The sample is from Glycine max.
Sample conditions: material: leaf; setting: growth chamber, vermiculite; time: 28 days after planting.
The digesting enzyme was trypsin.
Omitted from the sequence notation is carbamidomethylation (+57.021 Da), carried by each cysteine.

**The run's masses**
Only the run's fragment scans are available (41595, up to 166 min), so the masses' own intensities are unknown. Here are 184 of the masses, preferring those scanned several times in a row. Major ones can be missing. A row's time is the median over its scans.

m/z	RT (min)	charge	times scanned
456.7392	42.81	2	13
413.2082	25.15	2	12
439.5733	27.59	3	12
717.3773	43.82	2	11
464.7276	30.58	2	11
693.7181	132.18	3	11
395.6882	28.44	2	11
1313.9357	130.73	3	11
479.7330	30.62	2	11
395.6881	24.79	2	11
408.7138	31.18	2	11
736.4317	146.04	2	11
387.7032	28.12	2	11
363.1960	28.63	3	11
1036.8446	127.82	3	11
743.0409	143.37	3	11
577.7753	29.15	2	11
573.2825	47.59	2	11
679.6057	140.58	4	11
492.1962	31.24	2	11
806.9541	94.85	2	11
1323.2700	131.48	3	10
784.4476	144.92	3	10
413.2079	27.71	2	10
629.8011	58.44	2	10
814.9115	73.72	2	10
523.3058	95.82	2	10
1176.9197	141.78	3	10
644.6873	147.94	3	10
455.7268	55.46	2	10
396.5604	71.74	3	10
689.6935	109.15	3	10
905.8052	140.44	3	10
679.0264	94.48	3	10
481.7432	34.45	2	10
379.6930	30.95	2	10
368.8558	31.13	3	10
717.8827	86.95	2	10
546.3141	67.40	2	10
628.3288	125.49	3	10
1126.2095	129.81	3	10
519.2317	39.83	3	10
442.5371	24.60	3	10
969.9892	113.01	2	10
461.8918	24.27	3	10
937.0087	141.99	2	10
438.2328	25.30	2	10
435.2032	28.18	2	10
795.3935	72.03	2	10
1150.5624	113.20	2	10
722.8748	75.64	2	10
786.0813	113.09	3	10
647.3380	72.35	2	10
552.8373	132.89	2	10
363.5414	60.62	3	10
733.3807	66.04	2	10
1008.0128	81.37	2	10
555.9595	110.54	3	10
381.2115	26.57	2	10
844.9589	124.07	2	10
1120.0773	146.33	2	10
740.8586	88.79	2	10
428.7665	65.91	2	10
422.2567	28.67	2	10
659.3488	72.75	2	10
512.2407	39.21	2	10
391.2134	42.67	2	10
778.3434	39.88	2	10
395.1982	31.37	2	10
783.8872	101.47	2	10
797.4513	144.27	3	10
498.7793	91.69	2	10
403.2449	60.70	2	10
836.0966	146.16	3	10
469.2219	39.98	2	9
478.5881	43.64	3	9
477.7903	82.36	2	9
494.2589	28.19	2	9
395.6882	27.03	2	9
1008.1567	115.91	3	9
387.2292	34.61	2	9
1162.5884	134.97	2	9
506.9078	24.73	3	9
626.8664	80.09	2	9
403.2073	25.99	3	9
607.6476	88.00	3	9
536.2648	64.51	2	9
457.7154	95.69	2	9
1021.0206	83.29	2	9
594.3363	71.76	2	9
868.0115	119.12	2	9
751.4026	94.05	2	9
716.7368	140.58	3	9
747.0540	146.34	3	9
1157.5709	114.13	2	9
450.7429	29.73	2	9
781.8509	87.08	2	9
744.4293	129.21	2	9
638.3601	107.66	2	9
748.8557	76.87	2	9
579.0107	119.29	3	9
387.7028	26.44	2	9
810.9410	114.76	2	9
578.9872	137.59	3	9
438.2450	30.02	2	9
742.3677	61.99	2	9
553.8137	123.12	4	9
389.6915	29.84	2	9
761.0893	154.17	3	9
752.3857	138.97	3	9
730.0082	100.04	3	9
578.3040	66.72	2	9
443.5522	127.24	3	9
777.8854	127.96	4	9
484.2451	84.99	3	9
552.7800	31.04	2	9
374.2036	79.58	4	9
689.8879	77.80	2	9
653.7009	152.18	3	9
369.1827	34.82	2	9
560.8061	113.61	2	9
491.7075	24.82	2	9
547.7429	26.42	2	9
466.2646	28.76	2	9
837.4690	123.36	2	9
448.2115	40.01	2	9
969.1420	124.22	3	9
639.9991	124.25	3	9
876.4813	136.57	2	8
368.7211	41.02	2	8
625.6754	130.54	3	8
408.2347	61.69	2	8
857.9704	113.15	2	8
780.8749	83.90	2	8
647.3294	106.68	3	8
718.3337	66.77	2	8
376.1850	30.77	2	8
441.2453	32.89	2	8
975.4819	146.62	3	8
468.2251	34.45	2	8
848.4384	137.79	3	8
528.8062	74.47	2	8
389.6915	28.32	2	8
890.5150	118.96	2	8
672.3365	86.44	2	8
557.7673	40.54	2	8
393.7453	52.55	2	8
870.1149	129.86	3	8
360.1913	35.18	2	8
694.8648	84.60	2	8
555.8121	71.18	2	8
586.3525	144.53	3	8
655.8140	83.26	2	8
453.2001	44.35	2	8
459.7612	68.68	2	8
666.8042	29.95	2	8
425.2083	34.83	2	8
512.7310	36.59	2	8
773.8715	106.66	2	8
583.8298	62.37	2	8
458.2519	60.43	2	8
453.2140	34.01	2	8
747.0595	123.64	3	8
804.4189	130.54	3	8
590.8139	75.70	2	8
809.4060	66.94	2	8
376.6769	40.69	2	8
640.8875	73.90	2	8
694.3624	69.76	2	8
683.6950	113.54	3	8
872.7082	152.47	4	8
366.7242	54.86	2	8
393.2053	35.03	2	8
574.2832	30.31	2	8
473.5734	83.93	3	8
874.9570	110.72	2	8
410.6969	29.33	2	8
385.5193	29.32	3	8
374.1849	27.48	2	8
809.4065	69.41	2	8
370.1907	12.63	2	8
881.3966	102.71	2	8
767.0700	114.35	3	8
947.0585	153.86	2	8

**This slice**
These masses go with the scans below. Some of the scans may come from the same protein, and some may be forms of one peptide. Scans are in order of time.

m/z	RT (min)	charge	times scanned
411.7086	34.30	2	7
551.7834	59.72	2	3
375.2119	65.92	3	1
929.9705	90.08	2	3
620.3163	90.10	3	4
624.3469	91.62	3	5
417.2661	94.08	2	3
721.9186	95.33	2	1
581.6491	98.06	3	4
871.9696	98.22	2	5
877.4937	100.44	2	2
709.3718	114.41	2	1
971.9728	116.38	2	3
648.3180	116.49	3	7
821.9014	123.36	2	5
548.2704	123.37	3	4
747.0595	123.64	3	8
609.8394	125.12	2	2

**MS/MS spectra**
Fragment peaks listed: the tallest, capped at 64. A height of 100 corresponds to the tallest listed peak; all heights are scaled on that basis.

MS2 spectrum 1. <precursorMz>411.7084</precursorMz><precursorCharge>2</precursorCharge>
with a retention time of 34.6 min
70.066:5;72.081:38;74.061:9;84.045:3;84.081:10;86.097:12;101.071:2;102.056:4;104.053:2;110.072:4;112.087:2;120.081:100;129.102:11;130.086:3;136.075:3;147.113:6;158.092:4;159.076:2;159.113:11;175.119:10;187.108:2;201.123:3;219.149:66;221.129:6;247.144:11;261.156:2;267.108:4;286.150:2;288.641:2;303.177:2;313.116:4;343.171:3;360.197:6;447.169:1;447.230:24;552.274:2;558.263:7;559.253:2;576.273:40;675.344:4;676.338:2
Possible peptides: {"FVESGGAR": "99%"}
Protein: Gamma-glutamyl hydrolase (P93164)
Matched peaks: [(72.081, "imm. V"), (84.045, "imm. E-H2O"), (102.056, "imm. E"), (112.087, "imm. R-NH3"), (120.081, "imm. F"), (158.092, "y1-NH3"), (175.119, "y1"), (219.149, "a2"), (247.144, "b2"), (286.150, "y3-NH3"), (288.641, "y6++"), (303.177, "y3"), (343.171, "y4-NH3"), (360.197, "y4"), (447.230, "y5"), (558.263, "y6-H2O"), (559.253, "b6-H2O"), (576.273, "y6"), (675.344, "y7")]

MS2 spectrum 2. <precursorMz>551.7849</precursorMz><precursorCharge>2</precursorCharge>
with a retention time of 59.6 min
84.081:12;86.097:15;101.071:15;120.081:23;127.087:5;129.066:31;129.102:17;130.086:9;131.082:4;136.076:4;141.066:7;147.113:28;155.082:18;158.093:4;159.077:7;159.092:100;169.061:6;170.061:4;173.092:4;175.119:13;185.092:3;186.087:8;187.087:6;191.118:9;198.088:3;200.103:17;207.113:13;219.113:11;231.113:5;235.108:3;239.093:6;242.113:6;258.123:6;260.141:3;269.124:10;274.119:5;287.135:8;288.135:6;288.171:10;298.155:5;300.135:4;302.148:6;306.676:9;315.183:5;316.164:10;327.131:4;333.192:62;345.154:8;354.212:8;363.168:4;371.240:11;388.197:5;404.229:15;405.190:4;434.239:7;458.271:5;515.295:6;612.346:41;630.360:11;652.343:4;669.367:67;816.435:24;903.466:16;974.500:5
Possible peptides: {"GAASFGPGSPVR": "99%"}
Protein: NmrA-like domain-containing protein (LOC100797608, I1JSB6)
Matched peaks: [(101.071, "a2"), (120.081, "imm. F"), (129.066, "b2"), (158.093, "y1-NH3"), (175.119, "y1"), (200.103, "b3"), (242.113, "internal PGS"), (269.124, "b4-H2O"), (287.135, "b4"), (302.148, "internal FGP"), (306.676, "y6++"), (354.212, "y3-NH3"), (363.168, "internal ASFG"), (371.240, "y3"), (458.271, "y4"), (515.295, "y5"), (612.346, "y6"), (652.343, "y7-NH3"), (669.367, "y7"), (816.435, "y8"), (903.466, "y9"), (974.500, "y10")]

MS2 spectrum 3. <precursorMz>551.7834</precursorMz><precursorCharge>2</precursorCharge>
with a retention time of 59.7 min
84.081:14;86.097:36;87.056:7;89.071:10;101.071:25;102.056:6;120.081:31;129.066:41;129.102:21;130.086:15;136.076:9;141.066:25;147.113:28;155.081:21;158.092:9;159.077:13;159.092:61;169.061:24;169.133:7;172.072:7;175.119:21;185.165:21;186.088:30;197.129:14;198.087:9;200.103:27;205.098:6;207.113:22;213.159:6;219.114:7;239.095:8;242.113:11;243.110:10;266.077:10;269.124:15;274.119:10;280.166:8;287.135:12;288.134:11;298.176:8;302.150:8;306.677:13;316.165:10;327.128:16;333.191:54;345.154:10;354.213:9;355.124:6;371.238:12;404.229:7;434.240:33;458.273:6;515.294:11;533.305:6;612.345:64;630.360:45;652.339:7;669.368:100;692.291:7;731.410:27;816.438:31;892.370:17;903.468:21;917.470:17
The same precursor as scan 2 and at about the same time. Shared peaks include scan 2's y3, y4, y5, y6, y6++, y7, y8 and y9.
Possible peptides: {"GAASFGPGSPVR": "99%"}
Protein: NmrA-like domain-containing protein (LOC100797608, I1JSB6)
Matched peaks: [(101.071, "a2"), (120.081, "imm. F"), (129.066, "b2"), (158.092, "y1-NH3"), (175.119, "y1"), (200.103, "b3"), (242.113, "internal PGS"), (269.124, "b4-H2O"), (287.135, "b4"), (302.150, "internal FGP"), (306.677, "y6++"), (354.213, "y3-NH3"), (371.238, "y3"), (458.273, "y4"), (515.294, "y5"), (612.345, "y6"), (652.339, "y7-NH3"), (669.368, "y7"), (816.438, "y8"), (903.468, "y9")]
Probable second peptide in the scan: ANGETPVTWK/2 at m/z 551.78, with y1 147.113, b2 186.088, b3 243.110, y2 333.191, y3 434.240, y4 533.305, y5 630.360, y6 731.410, y8 917.470

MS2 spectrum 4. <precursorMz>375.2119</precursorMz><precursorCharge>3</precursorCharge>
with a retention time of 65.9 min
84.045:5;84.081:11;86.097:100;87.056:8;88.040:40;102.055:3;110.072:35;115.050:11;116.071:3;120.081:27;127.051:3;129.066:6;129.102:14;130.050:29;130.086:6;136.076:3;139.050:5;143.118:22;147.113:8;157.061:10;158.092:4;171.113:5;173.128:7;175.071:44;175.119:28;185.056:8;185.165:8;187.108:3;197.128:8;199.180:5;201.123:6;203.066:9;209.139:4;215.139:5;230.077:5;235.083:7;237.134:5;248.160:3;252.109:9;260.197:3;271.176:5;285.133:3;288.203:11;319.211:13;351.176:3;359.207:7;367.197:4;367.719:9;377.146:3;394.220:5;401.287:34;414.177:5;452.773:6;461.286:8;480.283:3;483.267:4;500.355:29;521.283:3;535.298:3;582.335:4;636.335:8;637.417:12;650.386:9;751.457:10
Possible peptides: {"DSGLNHVIIR": "99%"}
Protein: NmrA-like domain-containing protein (LOC100797608, I1JSB6)
Matched peaks: [(86.097, "imm. L/I"), (87.056, "imm. N"), (88.040, "a1"), (110.072, "imm. H"), (143.118, "internal GL-CO"), (158.092, "y1-NH3"), (171.113, "internal GL"), (175.071, "a2"), (175.119, "y1"), (185.056, "b2-H2O"), (203.066, "b2"), (209.139, "internal HV-CO"), (237.134, "internal HV"), (252.109, "internal NH"), (271.176, "y2-NH3"), (288.203, "y2"), (319.211, "y5++"), (351.176, "internal NHV"), (367.719, "y6-NH3++"), (401.287, "y3"), (452.773, "y8-NH3++"), (461.286, "y8++"), (500.355, "y4"), (637.417, "y5"), (751.457, "y6")]

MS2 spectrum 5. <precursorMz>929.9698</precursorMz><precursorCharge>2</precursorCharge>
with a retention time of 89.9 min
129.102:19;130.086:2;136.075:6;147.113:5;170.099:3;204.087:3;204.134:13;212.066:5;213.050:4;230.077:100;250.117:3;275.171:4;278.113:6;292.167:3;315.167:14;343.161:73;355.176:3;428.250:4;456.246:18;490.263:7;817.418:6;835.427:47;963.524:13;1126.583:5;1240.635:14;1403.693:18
Possible peptides: {"DNLIYNYKPTFGGTAGK": "99%"}
Protein: a variant or close relative of Gamma-glutamyl hydrolase (P93164)
Matched peaks: [(129.102, "y1-H2O"), (130.086, "y1-NH3"), (136.075, "imm. Y"), (147.113, "y1"), (204.134, "y2"), (212.066, "b2-H2O"), (213.050, "b2-NH3"), (230.077, "b2"), (250.117, "internal YN-CO"), (275.171, "y3"), (278.113, "internal YN"), (292.167, "internal YK"), (315.167, "a3"), (343.161, "b3"), (428.250, "a4"), (456.246, "b4"), (490.263, "y6"), (817.418, "y9-H2O"), (835.427, "y9"), (963.524, "y10"), (1126.583, "y11"), (1240.635, "y12"), (1403.693, "y13")]

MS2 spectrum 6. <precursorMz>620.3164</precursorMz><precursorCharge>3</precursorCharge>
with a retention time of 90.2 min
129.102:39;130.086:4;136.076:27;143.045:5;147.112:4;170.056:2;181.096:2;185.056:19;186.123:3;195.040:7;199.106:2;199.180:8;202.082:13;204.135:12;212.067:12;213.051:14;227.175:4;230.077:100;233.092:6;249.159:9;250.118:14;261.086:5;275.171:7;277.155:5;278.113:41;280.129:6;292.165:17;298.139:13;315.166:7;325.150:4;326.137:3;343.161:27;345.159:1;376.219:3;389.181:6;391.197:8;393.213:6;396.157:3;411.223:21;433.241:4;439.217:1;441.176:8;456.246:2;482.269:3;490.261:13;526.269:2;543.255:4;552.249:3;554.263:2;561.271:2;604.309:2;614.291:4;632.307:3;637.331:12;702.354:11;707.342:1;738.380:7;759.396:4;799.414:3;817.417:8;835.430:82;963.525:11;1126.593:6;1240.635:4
The same neutral mass as scan 5, at another charge and at about the same time. The peaks in common include scan 5's y1, y2, y3, y6, y9, y10, y11 and y12.
Possible peptides: {"DNLIYNYKPTFGGTAGK": "99%"}
Protein: a variant or close relative of Gamma-glutamyl hydrolase (P93164)
Matched peaks: [(129.102, "y1-H2O"), (130.086, "y1-NH3"), (136.076, "imm. Y"), (147.112, "y1"), (181.096, "internal PT-H2O"), (186.123, "y2-H2O"), (199.106, "internal PT"), (199.180, "internal LI-CO"), (202.082, "a2"), (204.135, "y2"), (212.067, "b2-H2O"), (213.051, "b2-NH3"), (227.175, "internal LI"), (230.077, "b2"), (249.159, "internal IY-CO"), (250.118, "internal YN-CO"), (275.171, "y3"), (277.155, "internal IY"), (278.113, "internal YN"), (292.165, "internal YK"), (315.166, "a3"), (325.150, "b3-H2O"), (326.137, "b3-NH3"), (343.161, "b3"), (376.219, "y4"), (391.197, "internal IYN"), (433.241, "y5"), (439.217, "b4-NH3"), (441.176, "internal YNY"), (456.246, "b4"), (482.269, "y10++"), (490.261, "y6"), (554.263, "internal IYNY"), (637.331, "y7"), (702.354, "y13++"), (738.380, "y8"), (817.417, "y9-H2O"), (835.430, "y9"), (963.525, "y10"), (1126.593, "y11"), (1240.635, "y12")]

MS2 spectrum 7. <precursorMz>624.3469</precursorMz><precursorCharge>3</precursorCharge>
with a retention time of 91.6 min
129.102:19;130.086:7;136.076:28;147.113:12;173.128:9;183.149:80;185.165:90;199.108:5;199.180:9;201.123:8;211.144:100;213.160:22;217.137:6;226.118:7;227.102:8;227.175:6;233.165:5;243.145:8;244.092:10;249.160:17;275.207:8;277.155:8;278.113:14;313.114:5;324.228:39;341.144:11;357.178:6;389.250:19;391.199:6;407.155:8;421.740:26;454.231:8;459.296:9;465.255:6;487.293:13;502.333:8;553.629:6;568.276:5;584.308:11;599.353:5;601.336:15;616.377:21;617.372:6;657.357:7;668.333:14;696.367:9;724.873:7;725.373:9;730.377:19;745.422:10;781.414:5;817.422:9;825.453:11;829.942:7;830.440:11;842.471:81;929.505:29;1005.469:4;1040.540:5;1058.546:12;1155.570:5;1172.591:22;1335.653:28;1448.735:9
Possible peptides: {"VIPLIYNESPENLNKK": "99%"}
Protein: Gamma-glutamyl hydrolase (P93164)
Matched peaks: [(129.102, "y1-H2O"), (130.086, "y1-NH3"), (136.076, "imm. Y"), (147.113, "y1"), (183.149, "internal IP-CO"), (185.165, "a2"), (199.108, "internal PE-CO"), (199.180, "internal LI-CO"), (211.144, "internal IP"), (213.160, "b2"), (227.102, "internal PE"), (227.175, "internal LI"), (243.145, "internal NK"), (244.092, "internal NE"), (249.160, "internal IY-CO"), (275.207, "y2"), (277.155, "internal IY"), (278.113, "internal YN"), (324.228, "internal IPL"), (341.144, "internal PEN"), (357.178, "internal ENL"), (389.250, "y3"), (391.199, "internal IYN"), (407.155, "internal YNE"), (421.740, "y7++"), (454.231, "internal PENL"), (465.255, "y8++"), (487.293, "internal PLIY"), (502.333, "y4"), (553.629, "y14+++"), (568.276, "internal PENLN"), (599.353, "y5-NH3"), (601.336, "internal PLIYN"), (616.377, "y5"), (668.333, "y11++"), (696.367, "internal PENLNK"), (724.873, "y12++"), (725.373, "y12++ isotope"), (730.377, "internal PLIYNE"), (745.422, "y6"), (781.414, "y13++"), (825.453, "y7-NH3"), (829.942, "y14++"), (830.440, "y14++ isotope"), (842.471, "y7"), (929.505, "y8"), (1040.540, "y9-H2O"), (1058.546, "y9"), (1155.570, "y10-NH3"), (1172.591, "y10"), (1335.653, "y11"), (1448.735, "y12")]

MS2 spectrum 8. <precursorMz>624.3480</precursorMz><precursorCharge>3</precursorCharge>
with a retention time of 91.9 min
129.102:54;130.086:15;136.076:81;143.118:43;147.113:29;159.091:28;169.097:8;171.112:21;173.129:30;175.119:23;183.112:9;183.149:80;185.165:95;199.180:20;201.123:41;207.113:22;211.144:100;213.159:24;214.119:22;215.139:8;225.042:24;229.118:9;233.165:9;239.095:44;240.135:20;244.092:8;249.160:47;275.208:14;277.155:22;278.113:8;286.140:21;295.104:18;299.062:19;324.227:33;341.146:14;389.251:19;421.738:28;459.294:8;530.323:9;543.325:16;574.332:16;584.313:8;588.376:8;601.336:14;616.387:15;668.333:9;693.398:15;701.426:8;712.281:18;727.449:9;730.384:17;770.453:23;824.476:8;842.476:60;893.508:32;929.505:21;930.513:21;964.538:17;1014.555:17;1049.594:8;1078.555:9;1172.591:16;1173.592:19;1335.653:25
The same precursor as scan 7 and at about the same time. The peaks in common include that scan's y2, y3, y7, y7++, y8, y10, y11 and y11++.
Possible peptides: {"VIPLIYNESPENLNKK": "99%"}
Protein: Gamma-glutamyl hydrolase (P93164)
Matched peaks: [(129.102, "y1-H2O"), (130.086, "y1-NH3"), (136.076, "imm. Y"), (147.113, "y1"), (185.165, "a2"), (213.159, "b2"), (275.208, "y2"), (324.227, "internal IPL"), (341.146, "internal PEN"), (389.251, "y3"), (421.738, "y7++"), (601.336, "internal PLIYN"), (668.333, "y11++"), (842.476, "y7"), (929.505, "y8"), (930.513, "y8 isotope"), (1172.591, "y10"), (1173.592, "y10 isotope"), (1335.653, "y11")]

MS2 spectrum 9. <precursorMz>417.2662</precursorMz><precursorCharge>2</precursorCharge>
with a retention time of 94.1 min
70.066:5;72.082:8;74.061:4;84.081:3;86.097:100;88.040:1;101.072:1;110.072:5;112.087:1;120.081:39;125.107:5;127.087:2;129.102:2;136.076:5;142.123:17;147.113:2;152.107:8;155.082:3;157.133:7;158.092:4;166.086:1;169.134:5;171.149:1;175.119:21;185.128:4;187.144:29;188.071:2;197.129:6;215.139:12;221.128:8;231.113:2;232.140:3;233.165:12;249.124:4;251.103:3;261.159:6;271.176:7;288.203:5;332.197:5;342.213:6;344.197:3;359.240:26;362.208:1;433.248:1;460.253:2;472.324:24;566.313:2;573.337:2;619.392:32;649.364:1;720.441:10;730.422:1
Possible peptides: {"LTFIAIR": "99%"}
Protein: NmrA-like domain-containing protein (LOC100797608, I1JSB6)
Matched peaks: [(74.061, "imm. T"), (86.097, "imm. L/I"), (112.087, "imm. R-NH3"), (120.081, "imm. F"), (157.133, "internal IA-CO"), (158.092, "y1-NH3"), (175.119, "y1"), (185.128, "internal IA"), (187.144, "a2"), (197.129, "b2-H2O"), (215.139, "b2"), (221.128, "internal TF-CO"), (231.113, "internal TF-H2O"), (233.165, "internal FI-CO"), (249.124, "internal TF"), (261.159, "internal FI"), (271.176, "y2-NH3"), (288.203, "y2"), (332.197, "internal FIA"), (342.213, "y3-NH3"), (344.197, "b3-H2O"), (359.240, "y3"), (362.208, "b3"), (433.248, "internal TFIA"), (472.324, "y4"), (619.392, "y5"), (720.441, "y6")]

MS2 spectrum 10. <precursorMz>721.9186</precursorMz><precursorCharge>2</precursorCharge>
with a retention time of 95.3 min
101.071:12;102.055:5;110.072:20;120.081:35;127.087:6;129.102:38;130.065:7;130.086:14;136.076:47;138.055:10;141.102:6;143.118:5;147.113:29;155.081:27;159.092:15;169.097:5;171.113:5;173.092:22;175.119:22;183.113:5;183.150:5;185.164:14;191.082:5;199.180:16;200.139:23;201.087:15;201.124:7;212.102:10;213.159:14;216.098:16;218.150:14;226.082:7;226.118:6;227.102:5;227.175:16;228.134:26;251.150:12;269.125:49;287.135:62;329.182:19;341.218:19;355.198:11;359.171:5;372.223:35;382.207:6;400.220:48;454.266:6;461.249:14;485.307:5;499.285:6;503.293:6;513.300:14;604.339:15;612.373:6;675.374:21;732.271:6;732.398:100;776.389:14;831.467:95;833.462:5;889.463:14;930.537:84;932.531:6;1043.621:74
Possible peptides: {"ATNILVVGATGTLGR": "99%"}
Protein: NmrA-like domain-containing protein (LOC100797608, I1JSB6)
Matched peaks: [(143.118, "internal LG-CO"), (155.081, "b2-H2O"), (171.113, "internal LG"), (173.092, "b2"), (175.119, "y1"), (185.164, "internal LV-CO"), (199.180, "internal IL-CO"), (200.139, "internal NI-CO"), (213.159, "internal LV"), (216.098, "internal TN"), (227.175, "internal IL"), (228.134, "internal NI"), (269.125, "b3-H2O"), (287.135, "b3"), (329.182, "internal TNI"), (341.218, "internal NIL"), (372.223, "a4"), (382.207, "b4-H2O"), (400.220, "b4"), (485.307, "a5"), (503.293, "y5"), (513.300, "b5"), (604.339, "y6"), (612.373, "b6"), (675.374, "y7"), (732.398, "y8"), (831.467, "y9"), (930.537, "y10"), (1043.621, "y11")]

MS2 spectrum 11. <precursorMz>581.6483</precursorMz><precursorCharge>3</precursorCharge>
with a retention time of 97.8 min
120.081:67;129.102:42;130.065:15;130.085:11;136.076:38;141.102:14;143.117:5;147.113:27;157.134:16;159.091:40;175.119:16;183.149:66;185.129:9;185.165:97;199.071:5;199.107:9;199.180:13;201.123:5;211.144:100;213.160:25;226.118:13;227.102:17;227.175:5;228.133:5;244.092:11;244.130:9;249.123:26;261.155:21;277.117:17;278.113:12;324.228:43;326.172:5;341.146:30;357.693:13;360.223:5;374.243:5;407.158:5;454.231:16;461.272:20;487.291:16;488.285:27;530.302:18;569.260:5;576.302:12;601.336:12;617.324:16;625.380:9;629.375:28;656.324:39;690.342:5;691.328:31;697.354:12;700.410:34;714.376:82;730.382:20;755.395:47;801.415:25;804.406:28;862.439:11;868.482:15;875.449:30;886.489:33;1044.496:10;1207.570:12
Against scan 7, the neutral mass is about 128.10 Da lighter. Shared peaks include scan 7's b2 and y1. Moved by the same mass: that scan's y3 to 261.155 (y2 here), y4 to 374.243 (y3 here), y5 to 488.285 (y4 here), y6 to 617.324 (y5 here), y7 to 714.376 (y6 here).
Possible peptides: {"VIPLIYNESPENLNK": "99%"}
Protein: Gamma-glutamyl hydrolase (P93164)
Matched peaks: [(129.102, "y1-H2O"), (130.085, "y1-NH3"), (136.076, "imm. Y"), (147.113, "y1"), (185.165, "a2"), (213.160, "b2"), (244.130, "y2-NH3"), (261.155, "y2"), (324.228, "internal IPL"), (341.146, "internal PEN"), (357.693, "y6++"), (374.243, "y3"), (407.158, "internal YNE"), (454.231, "internal PENL"), (487.291, "internal PLIY"), (488.285, "y4"), (601.336, "internal PLIYN"), (617.324, "y5"), (697.354, "y6-NH3"), (714.376, "y6"), (730.382, "internal PLIYNE"), (801.415, "y7"), (1044.496, "y9"), (1207.570, "y10")]

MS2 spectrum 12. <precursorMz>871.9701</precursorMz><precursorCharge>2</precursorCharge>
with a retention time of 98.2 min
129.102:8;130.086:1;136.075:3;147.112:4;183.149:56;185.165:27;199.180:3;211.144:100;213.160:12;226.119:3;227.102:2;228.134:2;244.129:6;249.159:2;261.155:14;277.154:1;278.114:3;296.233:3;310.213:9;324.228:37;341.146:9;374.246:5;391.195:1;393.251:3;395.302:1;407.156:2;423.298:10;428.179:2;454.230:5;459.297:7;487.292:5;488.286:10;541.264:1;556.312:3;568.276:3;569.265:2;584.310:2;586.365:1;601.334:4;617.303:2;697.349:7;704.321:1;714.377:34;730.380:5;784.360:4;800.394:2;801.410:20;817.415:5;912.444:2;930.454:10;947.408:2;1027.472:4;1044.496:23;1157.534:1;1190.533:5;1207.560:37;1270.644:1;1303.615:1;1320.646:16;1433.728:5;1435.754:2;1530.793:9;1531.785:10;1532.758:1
The same neutral mass as scan 11, at another charge and at about the same time. The peaks in common include scan 11's b2, y1, y2, y4, y6, y7, y9 and y10.
Possible peptides: {"VIPLIYNESPENLNK": "99%"}
Protein: Gamma-glutamyl hydrolase (P93164)
Matched peaks: [(129.102, "y1-H2O"), (130.086, "y1-NH3"), (136.075, "imm. Y"), (147.112, "y1"), (183.149, "internal IP-CO"), (185.165, "a2"), (211.144, "internal IP"), (213.160, "b2"), (227.102, "internal PE"), (228.134, "internal NL"), (244.129, "y2-NH3"), (249.159, "internal IY-CO"), (261.155, "y2"), (277.154, "internal IY"), (278.114, "internal YN"), (310.213, "b3"), (324.228, "internal IPL"), (341.146, "internal PEN"), (391.195, "internal IYN"), (395.302, "a4"), (407.156, "internal YNE"), (423.298, "b4"), (428.179, "internal NESP"), (454.230, "internal PENL"), (487.292, "internal PLIY"), (488.286, "y4"), (568.276, "internal PENLN"), (601.334, "internal PLIYN"), (697.349, "y6-NH3"), (714.377, "y6"), (730.380, "internal PLIYNE"), (801.410, "y7"), (912.444, "y8-H2O"), (930.454, "y8"), (1027.472, "y9-NH3"), (1044.496, "y9"), (1190.533, "y10-NH3"), (1207.560, "y10"), (1303.615, "y11-NH3"), (1320.646, "y11"), (1433.728, "y12"), (1530.793, "y13"), (1531.785, "y13 isotope")]

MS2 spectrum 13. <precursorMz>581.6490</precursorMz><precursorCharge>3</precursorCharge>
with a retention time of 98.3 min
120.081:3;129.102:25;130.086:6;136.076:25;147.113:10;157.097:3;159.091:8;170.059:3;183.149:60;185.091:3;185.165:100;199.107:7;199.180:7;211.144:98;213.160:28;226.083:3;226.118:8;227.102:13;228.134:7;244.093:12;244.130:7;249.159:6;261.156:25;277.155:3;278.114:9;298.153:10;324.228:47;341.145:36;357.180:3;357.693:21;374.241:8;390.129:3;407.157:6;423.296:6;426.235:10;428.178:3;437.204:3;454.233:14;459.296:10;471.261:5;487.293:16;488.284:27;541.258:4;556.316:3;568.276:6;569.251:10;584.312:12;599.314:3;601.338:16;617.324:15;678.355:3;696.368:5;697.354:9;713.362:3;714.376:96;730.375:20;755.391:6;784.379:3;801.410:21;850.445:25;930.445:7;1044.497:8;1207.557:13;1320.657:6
Same neutral mass as scan 12, in a different charge state and at about the same time. Shared peaks include scan 12's y1, y2, y4, y6, y7, y8, y9 and y10.
Possible peptides: {"VIPLIYNESPENLNK": "99%"}
Protein: Gamma-glutamyl hydrolase (P93164)
Matched peaks: [(129.102, "y1-H2O"), (130.086, "y1-NH3"), (136.076, "imm. Y"), (147.113, "y1"), (157.097, "internal SP-CO"), (183.149, "internal IP-CO"), (185.091, "internal SP"), (185.165, "a2"), (199.107, "internal PE-CO"), (211.144, "internal IP"), (213.160, "b2"), (226.083, "internal NE-H2O"), (227.102, "internal PE"), (228.134, "internal NL"), (244.093, "internal NE"), (244.130, "y2-NH3"), (249.159, "internal IY-CO"), (261.156, "y2"), (277.155, "internal IY"), (278.114, "internal YN"), (324.228, "internal IPL"), (341.145, "internal PEN"), (357.693, "y6++"), (374.241, "y3"), (407.157, "internal YNE"), (423.296, "b4"), (428.178, "internal NESP"), (454.233, "internal PENL"), (471.261, "y4-NH3"), (487.293, "internal PLIY"), (488.284, "y4"), (568.276, "internal PENLN"), (599.314, "y5-H2O"), (601.338, "internal PLIYN"), (617.324, "y5"), (696.368, "y6-H2O"), (697.354, "y6-NH3"), (714.376, "y6"), (730.375, "internal PLIYNE"), (784.379, "y7-NH3"), (801.410, "y7"), (930.445, "y8"), (1044.497, "y9"), (1207.557, "y10")]

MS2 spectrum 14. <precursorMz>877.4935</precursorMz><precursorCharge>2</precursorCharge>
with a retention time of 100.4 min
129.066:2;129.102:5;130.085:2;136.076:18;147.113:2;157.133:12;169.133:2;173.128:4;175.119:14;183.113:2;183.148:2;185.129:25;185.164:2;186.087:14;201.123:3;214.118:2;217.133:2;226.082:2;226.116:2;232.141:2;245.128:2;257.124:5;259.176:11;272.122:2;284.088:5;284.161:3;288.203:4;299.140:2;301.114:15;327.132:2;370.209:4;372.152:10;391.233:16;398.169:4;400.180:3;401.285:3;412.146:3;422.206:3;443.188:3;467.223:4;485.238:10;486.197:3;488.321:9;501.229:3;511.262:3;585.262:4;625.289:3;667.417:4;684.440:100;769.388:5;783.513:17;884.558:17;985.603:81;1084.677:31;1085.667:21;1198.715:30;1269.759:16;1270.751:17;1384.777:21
Possible peptides: {"LAGQDANVTTVPVSILR": "99%"}
Protein: NmrA-like domain-containing protein (LOC100797608, I1JSB6)
Matched peaks: [(129.066, "internal AG"), (157.133, "a2"), (173.128, "internal VT-CO"), (175.119, "y1"), (183.113, "internal VT-H2O"), (185.129, "b2"), (186.087, "internal GQ"), (201.123, "internal VT"), (214.118, "internal NV"), (257.124, "internal AGQ"), (284.161, "internal PVS"), (288.203, "y2"), (301.114, "internal GQD"), (370.209, "b4"), (372.152, "internal AGQD"), (400.180, "internal DANV"), (401.285, "y3"), (467.223, "b5-H2O"), (485.238, "b5"), (488.321, "y4"), (667.417, "y6-NH3"), (684.440, "y6"), (769.388, "b8"), (783.513, "y7"), (884.558, "y8"), (985.603, "y9"), (1084.677, "y10"), (1198.715, "y11"), (1269.759, "y12"), (1384.777, "y13")]

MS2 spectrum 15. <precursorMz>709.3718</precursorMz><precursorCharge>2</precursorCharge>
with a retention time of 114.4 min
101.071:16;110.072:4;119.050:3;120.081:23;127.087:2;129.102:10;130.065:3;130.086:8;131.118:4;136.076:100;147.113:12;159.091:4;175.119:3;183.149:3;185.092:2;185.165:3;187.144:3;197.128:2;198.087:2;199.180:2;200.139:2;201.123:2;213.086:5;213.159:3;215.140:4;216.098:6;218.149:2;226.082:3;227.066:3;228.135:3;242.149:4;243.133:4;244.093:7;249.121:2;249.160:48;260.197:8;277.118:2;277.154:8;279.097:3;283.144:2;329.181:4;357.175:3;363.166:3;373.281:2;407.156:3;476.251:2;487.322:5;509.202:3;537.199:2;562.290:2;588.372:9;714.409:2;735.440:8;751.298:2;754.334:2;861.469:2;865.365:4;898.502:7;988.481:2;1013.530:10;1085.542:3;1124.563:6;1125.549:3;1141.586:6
Possible peptides: {"YLQDYFTNILK": "99%"}
Protein: NmrA-like domain-containing protein (LOC100797608, I1JSB6)
Matched peaks: [(101.071, "imm. Q"), (120.081, "imm. F"), (129.102, "y1-H2O"), (130.086, "y1-NH3"), (136.076, "imm. Y"), (147.113, "y1"), (198.087, "internal TN-H2O"), (200.139, "internal NI-CO"), (216.098, "internal TN"), (228.135, "internal NI"), (242.149, "internal LQ"), (244.093, "internal QD"), (249.121, "internal FT"), (249.160, "a2"), (260.197, "y2"), (277.154, "b2"), (279.097, "internal DY"), (329.181, "internal TNI"), (357.175, "internal LQD"), (363.166, "internal FTN"), (373.281, "y3"), (407.156, "internal QDY"), (476.251, "internal FTNI"), (487.322, "y4"), (562.290, "y9-H2O++"), (588.372, "y5"), (735.440, "y6"), (898.502, "y7"), (1013.530, "y8"), (1124.563, "y9-NH3"), (1141.586, "y9")]

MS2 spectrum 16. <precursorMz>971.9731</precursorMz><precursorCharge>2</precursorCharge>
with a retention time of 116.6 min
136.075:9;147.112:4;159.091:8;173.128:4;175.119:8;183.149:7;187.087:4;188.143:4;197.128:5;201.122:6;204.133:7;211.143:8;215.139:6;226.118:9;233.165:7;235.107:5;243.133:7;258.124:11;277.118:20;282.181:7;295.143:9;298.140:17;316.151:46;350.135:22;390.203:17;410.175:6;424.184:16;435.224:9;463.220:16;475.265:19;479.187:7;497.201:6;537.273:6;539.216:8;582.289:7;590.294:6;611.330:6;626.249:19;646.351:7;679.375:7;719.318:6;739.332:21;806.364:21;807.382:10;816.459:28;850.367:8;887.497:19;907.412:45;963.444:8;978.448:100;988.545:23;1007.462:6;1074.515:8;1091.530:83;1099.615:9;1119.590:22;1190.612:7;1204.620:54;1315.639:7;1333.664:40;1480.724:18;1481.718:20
Possible peptides: {"LSDFFEILATSEDRDGK": "99%"}
Protein: a variant or close relative of Gamma-glutamyl hydrolase (P93164)
Matched peaks: [(147.112, "y1"), (173.128, "a2"), (201.122, "b2"), (204.133, "y2"), (215.139, "internal EI-CO"), (243.133, "internal EI"), (277.118, "internal FE"), (295.143, "internal FF"), (298.140, "b3-H2O"), (316.151, "b3"), (350.135, "internal SDF"), (390.203, "internal FEI"), (424.184, "internal FFE"), (435.224, "a4"), (463.220, "b4"), (475.265, "y4"), (497.201, "internal SDFF"), (537.273, "y10-H2O++"), (539.216, "internal DFFE"), (590.294, "y5"), (719.318, "y6"), (739.332, "b6"), (806.364, "y7"), (907.412, "y8"), (963.444, "precursor-NH3++"), (978.448, "y9"), (1074.515, "y10-NH3"), (1091.530, "y10"), (1119.590, "b10-H2O"), (1204.620, "y11"), (1315.639, "y12-H2O"), (1333.664, "y12"), (1480.724, "y13"), (1481.718, "y13 isotope")]

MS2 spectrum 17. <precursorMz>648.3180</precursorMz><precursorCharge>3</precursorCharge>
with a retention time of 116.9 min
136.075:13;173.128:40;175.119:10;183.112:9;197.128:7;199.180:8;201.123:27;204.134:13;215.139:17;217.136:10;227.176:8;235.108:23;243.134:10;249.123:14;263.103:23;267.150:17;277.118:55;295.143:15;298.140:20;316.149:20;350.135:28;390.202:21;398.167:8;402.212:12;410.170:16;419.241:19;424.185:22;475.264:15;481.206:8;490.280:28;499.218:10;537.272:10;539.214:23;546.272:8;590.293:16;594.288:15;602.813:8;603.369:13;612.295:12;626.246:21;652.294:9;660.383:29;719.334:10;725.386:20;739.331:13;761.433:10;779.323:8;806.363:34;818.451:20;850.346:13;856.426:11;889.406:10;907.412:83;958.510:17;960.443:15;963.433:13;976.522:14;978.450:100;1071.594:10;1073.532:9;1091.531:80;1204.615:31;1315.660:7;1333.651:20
The same neutral mass as scan 16, in a different charge state and at about the same time. Recurring here: scan 16's y5, y6, y7, y8, y9, y10, y11 and y12.
Possible peptides: {"LSDFFEILATSEDRDGK": "99%"}
Protein: a variant or close relative of Gamma-glutamyl hydrolase (P93164)
Matched peaks: [(173.128, "a2"), (183.112, "b2-H2O"), (199.180, "internal IL-CO"), (201.123, "b2"), (204.134, "y2"), (215.139, "internal EI-CO"), (227.176, "internal IL"), (235.108, "internal DF-CO"), (243.134, "internal EI"), (249.123, "internal FE-CO"), (263.103, "internal DF"), (267.150, "internal FF-CO"), (277.118, "internal FE"), (295.143, "internal FF"), (298.140, "b3-H2O"), (316.149, "b3"), (350.135, "internal SDF"), (390.202, "internal FEI"), (410.170, "internal DFF"), (424.185, "internal FFE"), (475.264, "y4"), (537.272, "y10-H2O++"), (539.214, "internal DFFE"), (546.272, "y10++"), (590.293, "y5"), (602.813, "y11++"), (719.334, "y6"), (739.331, "b6"), (806.363, "y7"), (889.406, "y8-H2O"), (907.412, "y8"), (960.443, "y9-H2O"), (978.450, "y9"), (1073.532, "y10-H2O"), (1091.531, "y10"), (1204.615, "y11"), (1315.660, "y12-H2O"), (1333.651, "y12")]
Probable second peptide in the scan: DPNATIIMLGTGTGIAPFR/3 at m/z 649.01, with y1 175.119, b4 398.167, y3 419.241, y4 490.280, b5 499.218, b6 612.295, y6 660.383, b7 725.386, y7 761.433, y8 818.451, b8 856.426, y10 976.522

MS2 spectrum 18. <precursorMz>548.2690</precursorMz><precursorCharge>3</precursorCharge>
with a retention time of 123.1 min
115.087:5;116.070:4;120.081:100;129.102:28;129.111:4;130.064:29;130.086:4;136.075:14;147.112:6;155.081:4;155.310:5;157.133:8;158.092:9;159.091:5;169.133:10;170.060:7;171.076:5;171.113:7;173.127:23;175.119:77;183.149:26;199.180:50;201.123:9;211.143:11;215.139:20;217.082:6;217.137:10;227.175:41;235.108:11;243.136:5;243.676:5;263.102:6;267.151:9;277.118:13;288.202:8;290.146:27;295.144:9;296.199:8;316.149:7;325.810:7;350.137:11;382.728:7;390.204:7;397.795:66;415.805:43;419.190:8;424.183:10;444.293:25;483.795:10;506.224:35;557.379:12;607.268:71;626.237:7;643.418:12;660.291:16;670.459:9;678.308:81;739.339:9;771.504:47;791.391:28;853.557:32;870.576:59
Relative to scan 16, the neutral mass is about 300.15 Da lighter. Shared peaks include that scan's b2, b3 and b6. Shifted by that mass: scan 16's y4 to 175.119 (y1 here), y5 to 290.146 (y2 here), y7 to 506.224 (y4 here), y8 to 607.268 (y5 here), y9 to 678.308 (y6 here).
Possible peptides: {"LSDFFEILATSEDR": "99%"}
Protein: a variant or close relative of Gamma-glutamyl hydrolase (P93164)
Matched peaks: [(120.081, "imm. F"), (158.092, "y1-NH3"), (173.127, "a2"), (175.119, "y1"), (201.123, "b2"), (215.139, "internal EI-CO"), (217.082, "internal SE"), (235.108, "internal DF-CO"), (243.136, "internal EI"), (263.102, "internal DF"), (267.151, "internal FF-CO"), (277.118, "internal FE"), (290.146, "y2"), (295.144, "internal FF"), (316.149, "b3"), (350.137, "internal SDF"), (390.204, "internal FEI"), (419.190, "y3"), (506.224, "y4"), (607.268, "y5"), (660.291, "y6-H2O"), (678.308, "y6"), (739.339, "b6"), (791.391, "y7")]
Probable second peptide in the scan: ILVTLLGVLR/2 at m/z 548.88, with b2 227.175, y2 288.202, y4 444.293, y5 557.379, y6 670.459, y8 870.576

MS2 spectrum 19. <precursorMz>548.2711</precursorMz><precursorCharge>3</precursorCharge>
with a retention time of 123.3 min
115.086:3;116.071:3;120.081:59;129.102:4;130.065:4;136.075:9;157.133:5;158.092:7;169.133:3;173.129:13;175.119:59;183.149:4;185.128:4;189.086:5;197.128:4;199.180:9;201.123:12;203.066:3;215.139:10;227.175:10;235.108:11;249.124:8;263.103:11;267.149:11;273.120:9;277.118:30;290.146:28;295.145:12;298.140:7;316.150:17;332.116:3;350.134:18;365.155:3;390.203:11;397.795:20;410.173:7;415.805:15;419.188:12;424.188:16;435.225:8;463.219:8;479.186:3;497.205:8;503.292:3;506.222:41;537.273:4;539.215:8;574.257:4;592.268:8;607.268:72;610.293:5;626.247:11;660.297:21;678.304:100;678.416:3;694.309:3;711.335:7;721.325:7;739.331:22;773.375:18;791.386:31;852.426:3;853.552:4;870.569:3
The same precursor as scan 18 and at about the same time. Shared peaks include that scan's b6, y1, y2, y3, y4, y5, y6 and y7.
Possible peptides: {"LSDFFEILATSEDR": "99%"}
Protein: a variant or close relative of Gamma-glutamyl hydrolase (P93164)
Matched peaks: [(120.081, "imm. F"), (157.133, "internal LA-CO"), (158.092, "y1-NH3"), (173.129, "a2"), (175.119, "y1"), (185.128, "internal LA"), (189.086, "internal TS"), (199.180, "internal IL-CO"), (201.123, "b2"), (203.066, "internal SD"), (227.175, "internal IL"), (235.108, "internal DF-CO"), (249.124, "internal FE-CO"), (263.103, "internal DF"), (267.149, "internal FF-CO"), (273.120, "y2-NH3"), (277.118, "internal FE"), (290.146, "y2"), (295.145, "internal FF"), (298.140, "b3-H2O"), (316.150, "b3"), (350.134, "internal SDF"), (390.203, "internal FEI"), (410.173, "internal DFF"), (419.188, "y3"), (424.188, "internal FFE"), (435.225, "a4"), (463.219, "b4"), (497.205, "internal SDFF"), (506.222, "y4"), (537.273, "internal FFEI"), (539.215, "internal DFFE"), (592.268, "b5-H2O"), (607.268, "y5"), (610.293, "b5"), (660.297, "y6-H2O"), (678.304, "y6"), (711.335, "a6"), (721.325, "b6-H2O"), (739.331, "b6"), (773.375, "y7-H2O"), (791.386, "y7"), (852.426, "b7")]

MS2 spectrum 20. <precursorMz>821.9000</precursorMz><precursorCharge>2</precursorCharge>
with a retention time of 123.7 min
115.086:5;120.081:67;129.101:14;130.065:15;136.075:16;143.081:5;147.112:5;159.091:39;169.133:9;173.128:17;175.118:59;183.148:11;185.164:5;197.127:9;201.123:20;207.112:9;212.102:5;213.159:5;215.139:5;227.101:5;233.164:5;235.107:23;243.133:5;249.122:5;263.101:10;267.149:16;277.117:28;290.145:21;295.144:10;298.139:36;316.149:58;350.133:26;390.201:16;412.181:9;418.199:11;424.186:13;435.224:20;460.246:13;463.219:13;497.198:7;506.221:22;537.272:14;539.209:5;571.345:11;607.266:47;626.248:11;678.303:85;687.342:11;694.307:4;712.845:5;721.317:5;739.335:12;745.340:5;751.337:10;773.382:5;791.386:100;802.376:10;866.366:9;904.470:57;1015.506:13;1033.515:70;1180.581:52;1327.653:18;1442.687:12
The same neutral mass as scan 18, in a different charge state. The peaks in common include that scan's b3, b6, y1, y2, y4, y5, y6 and y7.
Possible peptides: {"LSDFFEILATSEDR": "99%"}
Protein: a variant or close relative of Gamma-glutamyl hydrolase (P93164)
Matched peaks: [(120.081, "imm. F"), (173.128, "a2"), (175.118, "y1"), (201.123, "b2"), (215.139, "internal EI-CO"), (235.107, "internal DF-CO"), (243.133, "internal EI"), (249.122, "internal FE-CO"), (263.101, "internal DF"), (267.149, "internal FF-CO"), (277.117, "internal FE"), (290.145, "y2"), (295.144, "internal FF"), (298.139, "b3-H2O"), (316.149, "b3"), (350.133, "internal SDF"), (390.201, "internal FEI"), (424.186, "internal FFE"), (435.224, "a4"), (463.219, "b4"), (497.198, "internal SDFF"), (506.221, "y4"), (537.272, "internal FFEI"), (539.209, "internal DFFE"), (607.266, "y5"), (678.303, "y6"), (721.317, "b6-H2O"), (739.335, "b6"), (773.382, "y7-H2O"), (791.386, "y7"), (904.470, "y8"), (1015.506, "y9-H2O"), (1033.515, "y9"), (1180.581, "y10"), (1327.653, "y11"), (1442.687, "y12")]

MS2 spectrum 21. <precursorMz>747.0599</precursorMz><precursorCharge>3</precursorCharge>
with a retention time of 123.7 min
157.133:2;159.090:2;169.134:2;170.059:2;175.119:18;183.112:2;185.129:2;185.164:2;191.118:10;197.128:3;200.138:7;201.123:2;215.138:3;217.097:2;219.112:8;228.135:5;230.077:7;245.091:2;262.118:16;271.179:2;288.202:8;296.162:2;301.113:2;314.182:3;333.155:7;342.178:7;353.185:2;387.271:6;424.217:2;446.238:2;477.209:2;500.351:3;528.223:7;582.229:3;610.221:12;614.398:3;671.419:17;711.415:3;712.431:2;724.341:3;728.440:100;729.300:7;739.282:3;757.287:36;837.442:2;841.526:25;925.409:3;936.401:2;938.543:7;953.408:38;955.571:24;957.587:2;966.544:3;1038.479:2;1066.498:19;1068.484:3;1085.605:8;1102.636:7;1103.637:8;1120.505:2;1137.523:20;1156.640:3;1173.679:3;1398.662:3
Possible peptides: {"NDAGDHFPVIAFNLGGNLVIR": "99%"}
Protein: Gamma-glutamyl hydrolase (P93164)
Matched peaks: [(157.133, "internal IA-CO"), (169.134, "internal PV-CO"), (175.119, "y1"), (185.129, "internal IA"), (191.118, "internal AF-CO"), (197.128, "internal PV"), (200.138, "internal NL-CO"), (219.112, "internal AF"), (228.135, "internal NL"), (230.077, "b2"), (262.118, "internal FN"), (271.179, "y2-NH3"), (288.202, "y2"), (301.113, "b3"), (333.155, "internal AFN"), (342.178, "internal NLGG"), (387.271, "y3"), (446.238, "internal IAFN"), (477.209, "b9++"), (500.351, "y4"), (582.229, "a6"), (610.221, "b6"), (614.398, "y5"), (671.419, "y6"), (711.415, "y7-NH3"), (728.440, "y7"), (739.282, "b7-H2O"), (757.287, "b7"), (841.526, "y8"), (925.409, "a9"), (938.543, "y9-NH3"), (953.408, "b9"), (955.571, "y9"), (1066.498, "b10"), (1085.605, "y10-NH3"), (1102.636, "y10"), (1103.637, "y10 isotope"), (1120.505, "b11-NH3"), (1137.523, "b11"), (1156.640, "y11-NH3"), (1173.679, "y11")]

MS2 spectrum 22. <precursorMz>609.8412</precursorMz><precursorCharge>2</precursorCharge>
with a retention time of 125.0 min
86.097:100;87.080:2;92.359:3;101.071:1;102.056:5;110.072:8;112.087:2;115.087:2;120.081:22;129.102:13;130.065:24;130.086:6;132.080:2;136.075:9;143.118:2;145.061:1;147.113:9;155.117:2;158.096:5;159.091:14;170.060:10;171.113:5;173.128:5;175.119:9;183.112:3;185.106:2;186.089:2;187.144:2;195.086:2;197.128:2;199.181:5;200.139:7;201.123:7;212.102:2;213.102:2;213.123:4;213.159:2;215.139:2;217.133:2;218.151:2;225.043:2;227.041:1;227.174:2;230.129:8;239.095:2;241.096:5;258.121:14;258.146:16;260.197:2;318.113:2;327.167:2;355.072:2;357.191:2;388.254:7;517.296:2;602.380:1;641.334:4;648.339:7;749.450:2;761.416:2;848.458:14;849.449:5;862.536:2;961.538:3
Possible peptides: {"SGLLSIMEGLAK": "99%"}
Protein: Protein LUTEIN DEFICIENT 5, chloroplastic (CYP97C10, I1N3W7)
Matched peaks: [(86.097, "imm. L/I"), (102.056, "imm. E"), (129.102, "y1-H2O"), (130.086, "y1-NH3"), (143.118, "internal GL-CO"), (145.061, "b2"), (147.113, "y1"), (171.113, "internal GL"), (199.181, "internal LL-CO"), (200.139, "y2-H2O"), (201.123, "y2-NH3"), (218.151, "y2"), (227.174, "internal LL"), (258.146, "b3"), (318.113, "internal MEG"), (388.254, "y4"), (517.296, "y5"), (648.339, "y6"), (761.416, "y7"), (848.458, "y8"), (961.538, "y9")]

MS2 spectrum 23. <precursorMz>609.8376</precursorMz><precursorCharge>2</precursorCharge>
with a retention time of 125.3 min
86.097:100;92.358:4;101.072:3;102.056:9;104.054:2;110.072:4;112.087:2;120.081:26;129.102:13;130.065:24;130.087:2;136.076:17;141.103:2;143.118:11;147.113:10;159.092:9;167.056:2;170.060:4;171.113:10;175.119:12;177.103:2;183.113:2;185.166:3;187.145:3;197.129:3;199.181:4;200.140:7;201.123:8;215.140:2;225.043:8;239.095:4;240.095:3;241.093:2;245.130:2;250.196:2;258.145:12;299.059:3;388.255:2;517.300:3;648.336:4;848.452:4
Same precursor as scan 22 and at about the same time. The peaks in common include scan 22's b3, y1, y4, y5, y6 and y8.
Possible peptides: {"SGLLSIMEGLAK": "90%"}
Protein: Protein LUTEIN DEFICIENT 5, chloroplastic (CYP97C10, I1N3W7)
Matched peaks: [(86.097, "imm. L/I"), (102.056, "imm. E"), (104.054, "imm. M"), (129.102, "y1-H2O"), (130.087, "y1-NH3"), (143.118, "internal GL-CO"), (147.113, "y1"), (171.113, "internal GL"), (200.140, "y2-H2O"), (201.123, "y2-NH3"), (245.130, "internal IM"), (258.145, "b3"), (388.255, "y4"), (517.300, "y5"), (648.336, "y6"), (848.452, "y8")]

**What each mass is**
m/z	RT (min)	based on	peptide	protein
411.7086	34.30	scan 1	FVESGGAR	Gamma-glutamyl hydrolase (P93164)
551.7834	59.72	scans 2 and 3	GAASFGPGSPVR	NmrA-like domain-containing protein (I1JSB6)
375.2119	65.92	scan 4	DSGLNHVIIR	NmrA-like domain-containing protein (I1JSB6)
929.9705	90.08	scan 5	DNLIYNYKPTFGGTAGK	a variant or close relative of Gamma-glutamyl hydrolase (P93164)
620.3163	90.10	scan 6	DNLIYNYKPTFGGTAGK	a variant or close relative of Gamma-glutamyl hydrolase (P93164)
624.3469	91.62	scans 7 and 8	VIPLIYNESPENLNKK	Gamma-glutamyl hydrolase (P93164)
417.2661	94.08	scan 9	LTFIAIR	NmrA-like domain-containing protein (I1JSB6)
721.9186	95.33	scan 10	ATNILVVGATGTLGR	NmrA-like domain-containing protein (I1JSB6)
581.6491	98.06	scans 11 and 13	VIPLIYNESPENLNK	Gamma-glutamyl hydrolase (P93164)
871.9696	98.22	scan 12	VIPLIYNESPENLNK	Gamma-glutamyl hydrolase (P93164)
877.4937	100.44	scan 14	LAGQDANVTTVPVSILR	NmrA-like domain-containing protein (I1JSB6)
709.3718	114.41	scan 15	YLQDYFTNILK	NmrA-like domain-containing protein (I1JSB6)
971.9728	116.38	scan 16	LSDFFEILATSEDRDGK	a variant or close relative of Gamma-glutamyl hydrolase (P93164)
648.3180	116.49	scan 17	LSDFFEILATSEDRDGK	a variant or close relative of Gamma-glutamyl hydrolase (P93164)
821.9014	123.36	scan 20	LSDFFEILATSEDR	a variant or close relative of Gamma-glutamyl hydrolase (P93164)
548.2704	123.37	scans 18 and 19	LSDFFEILATSEDR	a variant or close relative of Gamma-glutamyl hydrolase (P93164)
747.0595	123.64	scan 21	NDAGDHFPVIAFNLGGNLVIR	Gamma-glutamyl hydrolase (P93164)
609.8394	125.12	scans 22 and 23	SGLLSIMEGLAK	CYP97C10

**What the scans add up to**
- Scans 1, 5, 6, 7, 8, 11, 12, 13, 16, 17, 18, 19, 20 and 21: 7 peptides of Gamma-glutamyl hydrolase (P93164) or of its close relatives.
- Scans 2, 3, 4, 9, 10, 14 and 15: 6 peptides of NmrA-like domain-containing protein (LOC100797608, I1JSB6). These scans cover residues 68-94, 213-222, 264-270, 299-315 and 370-380 of its 396 residues.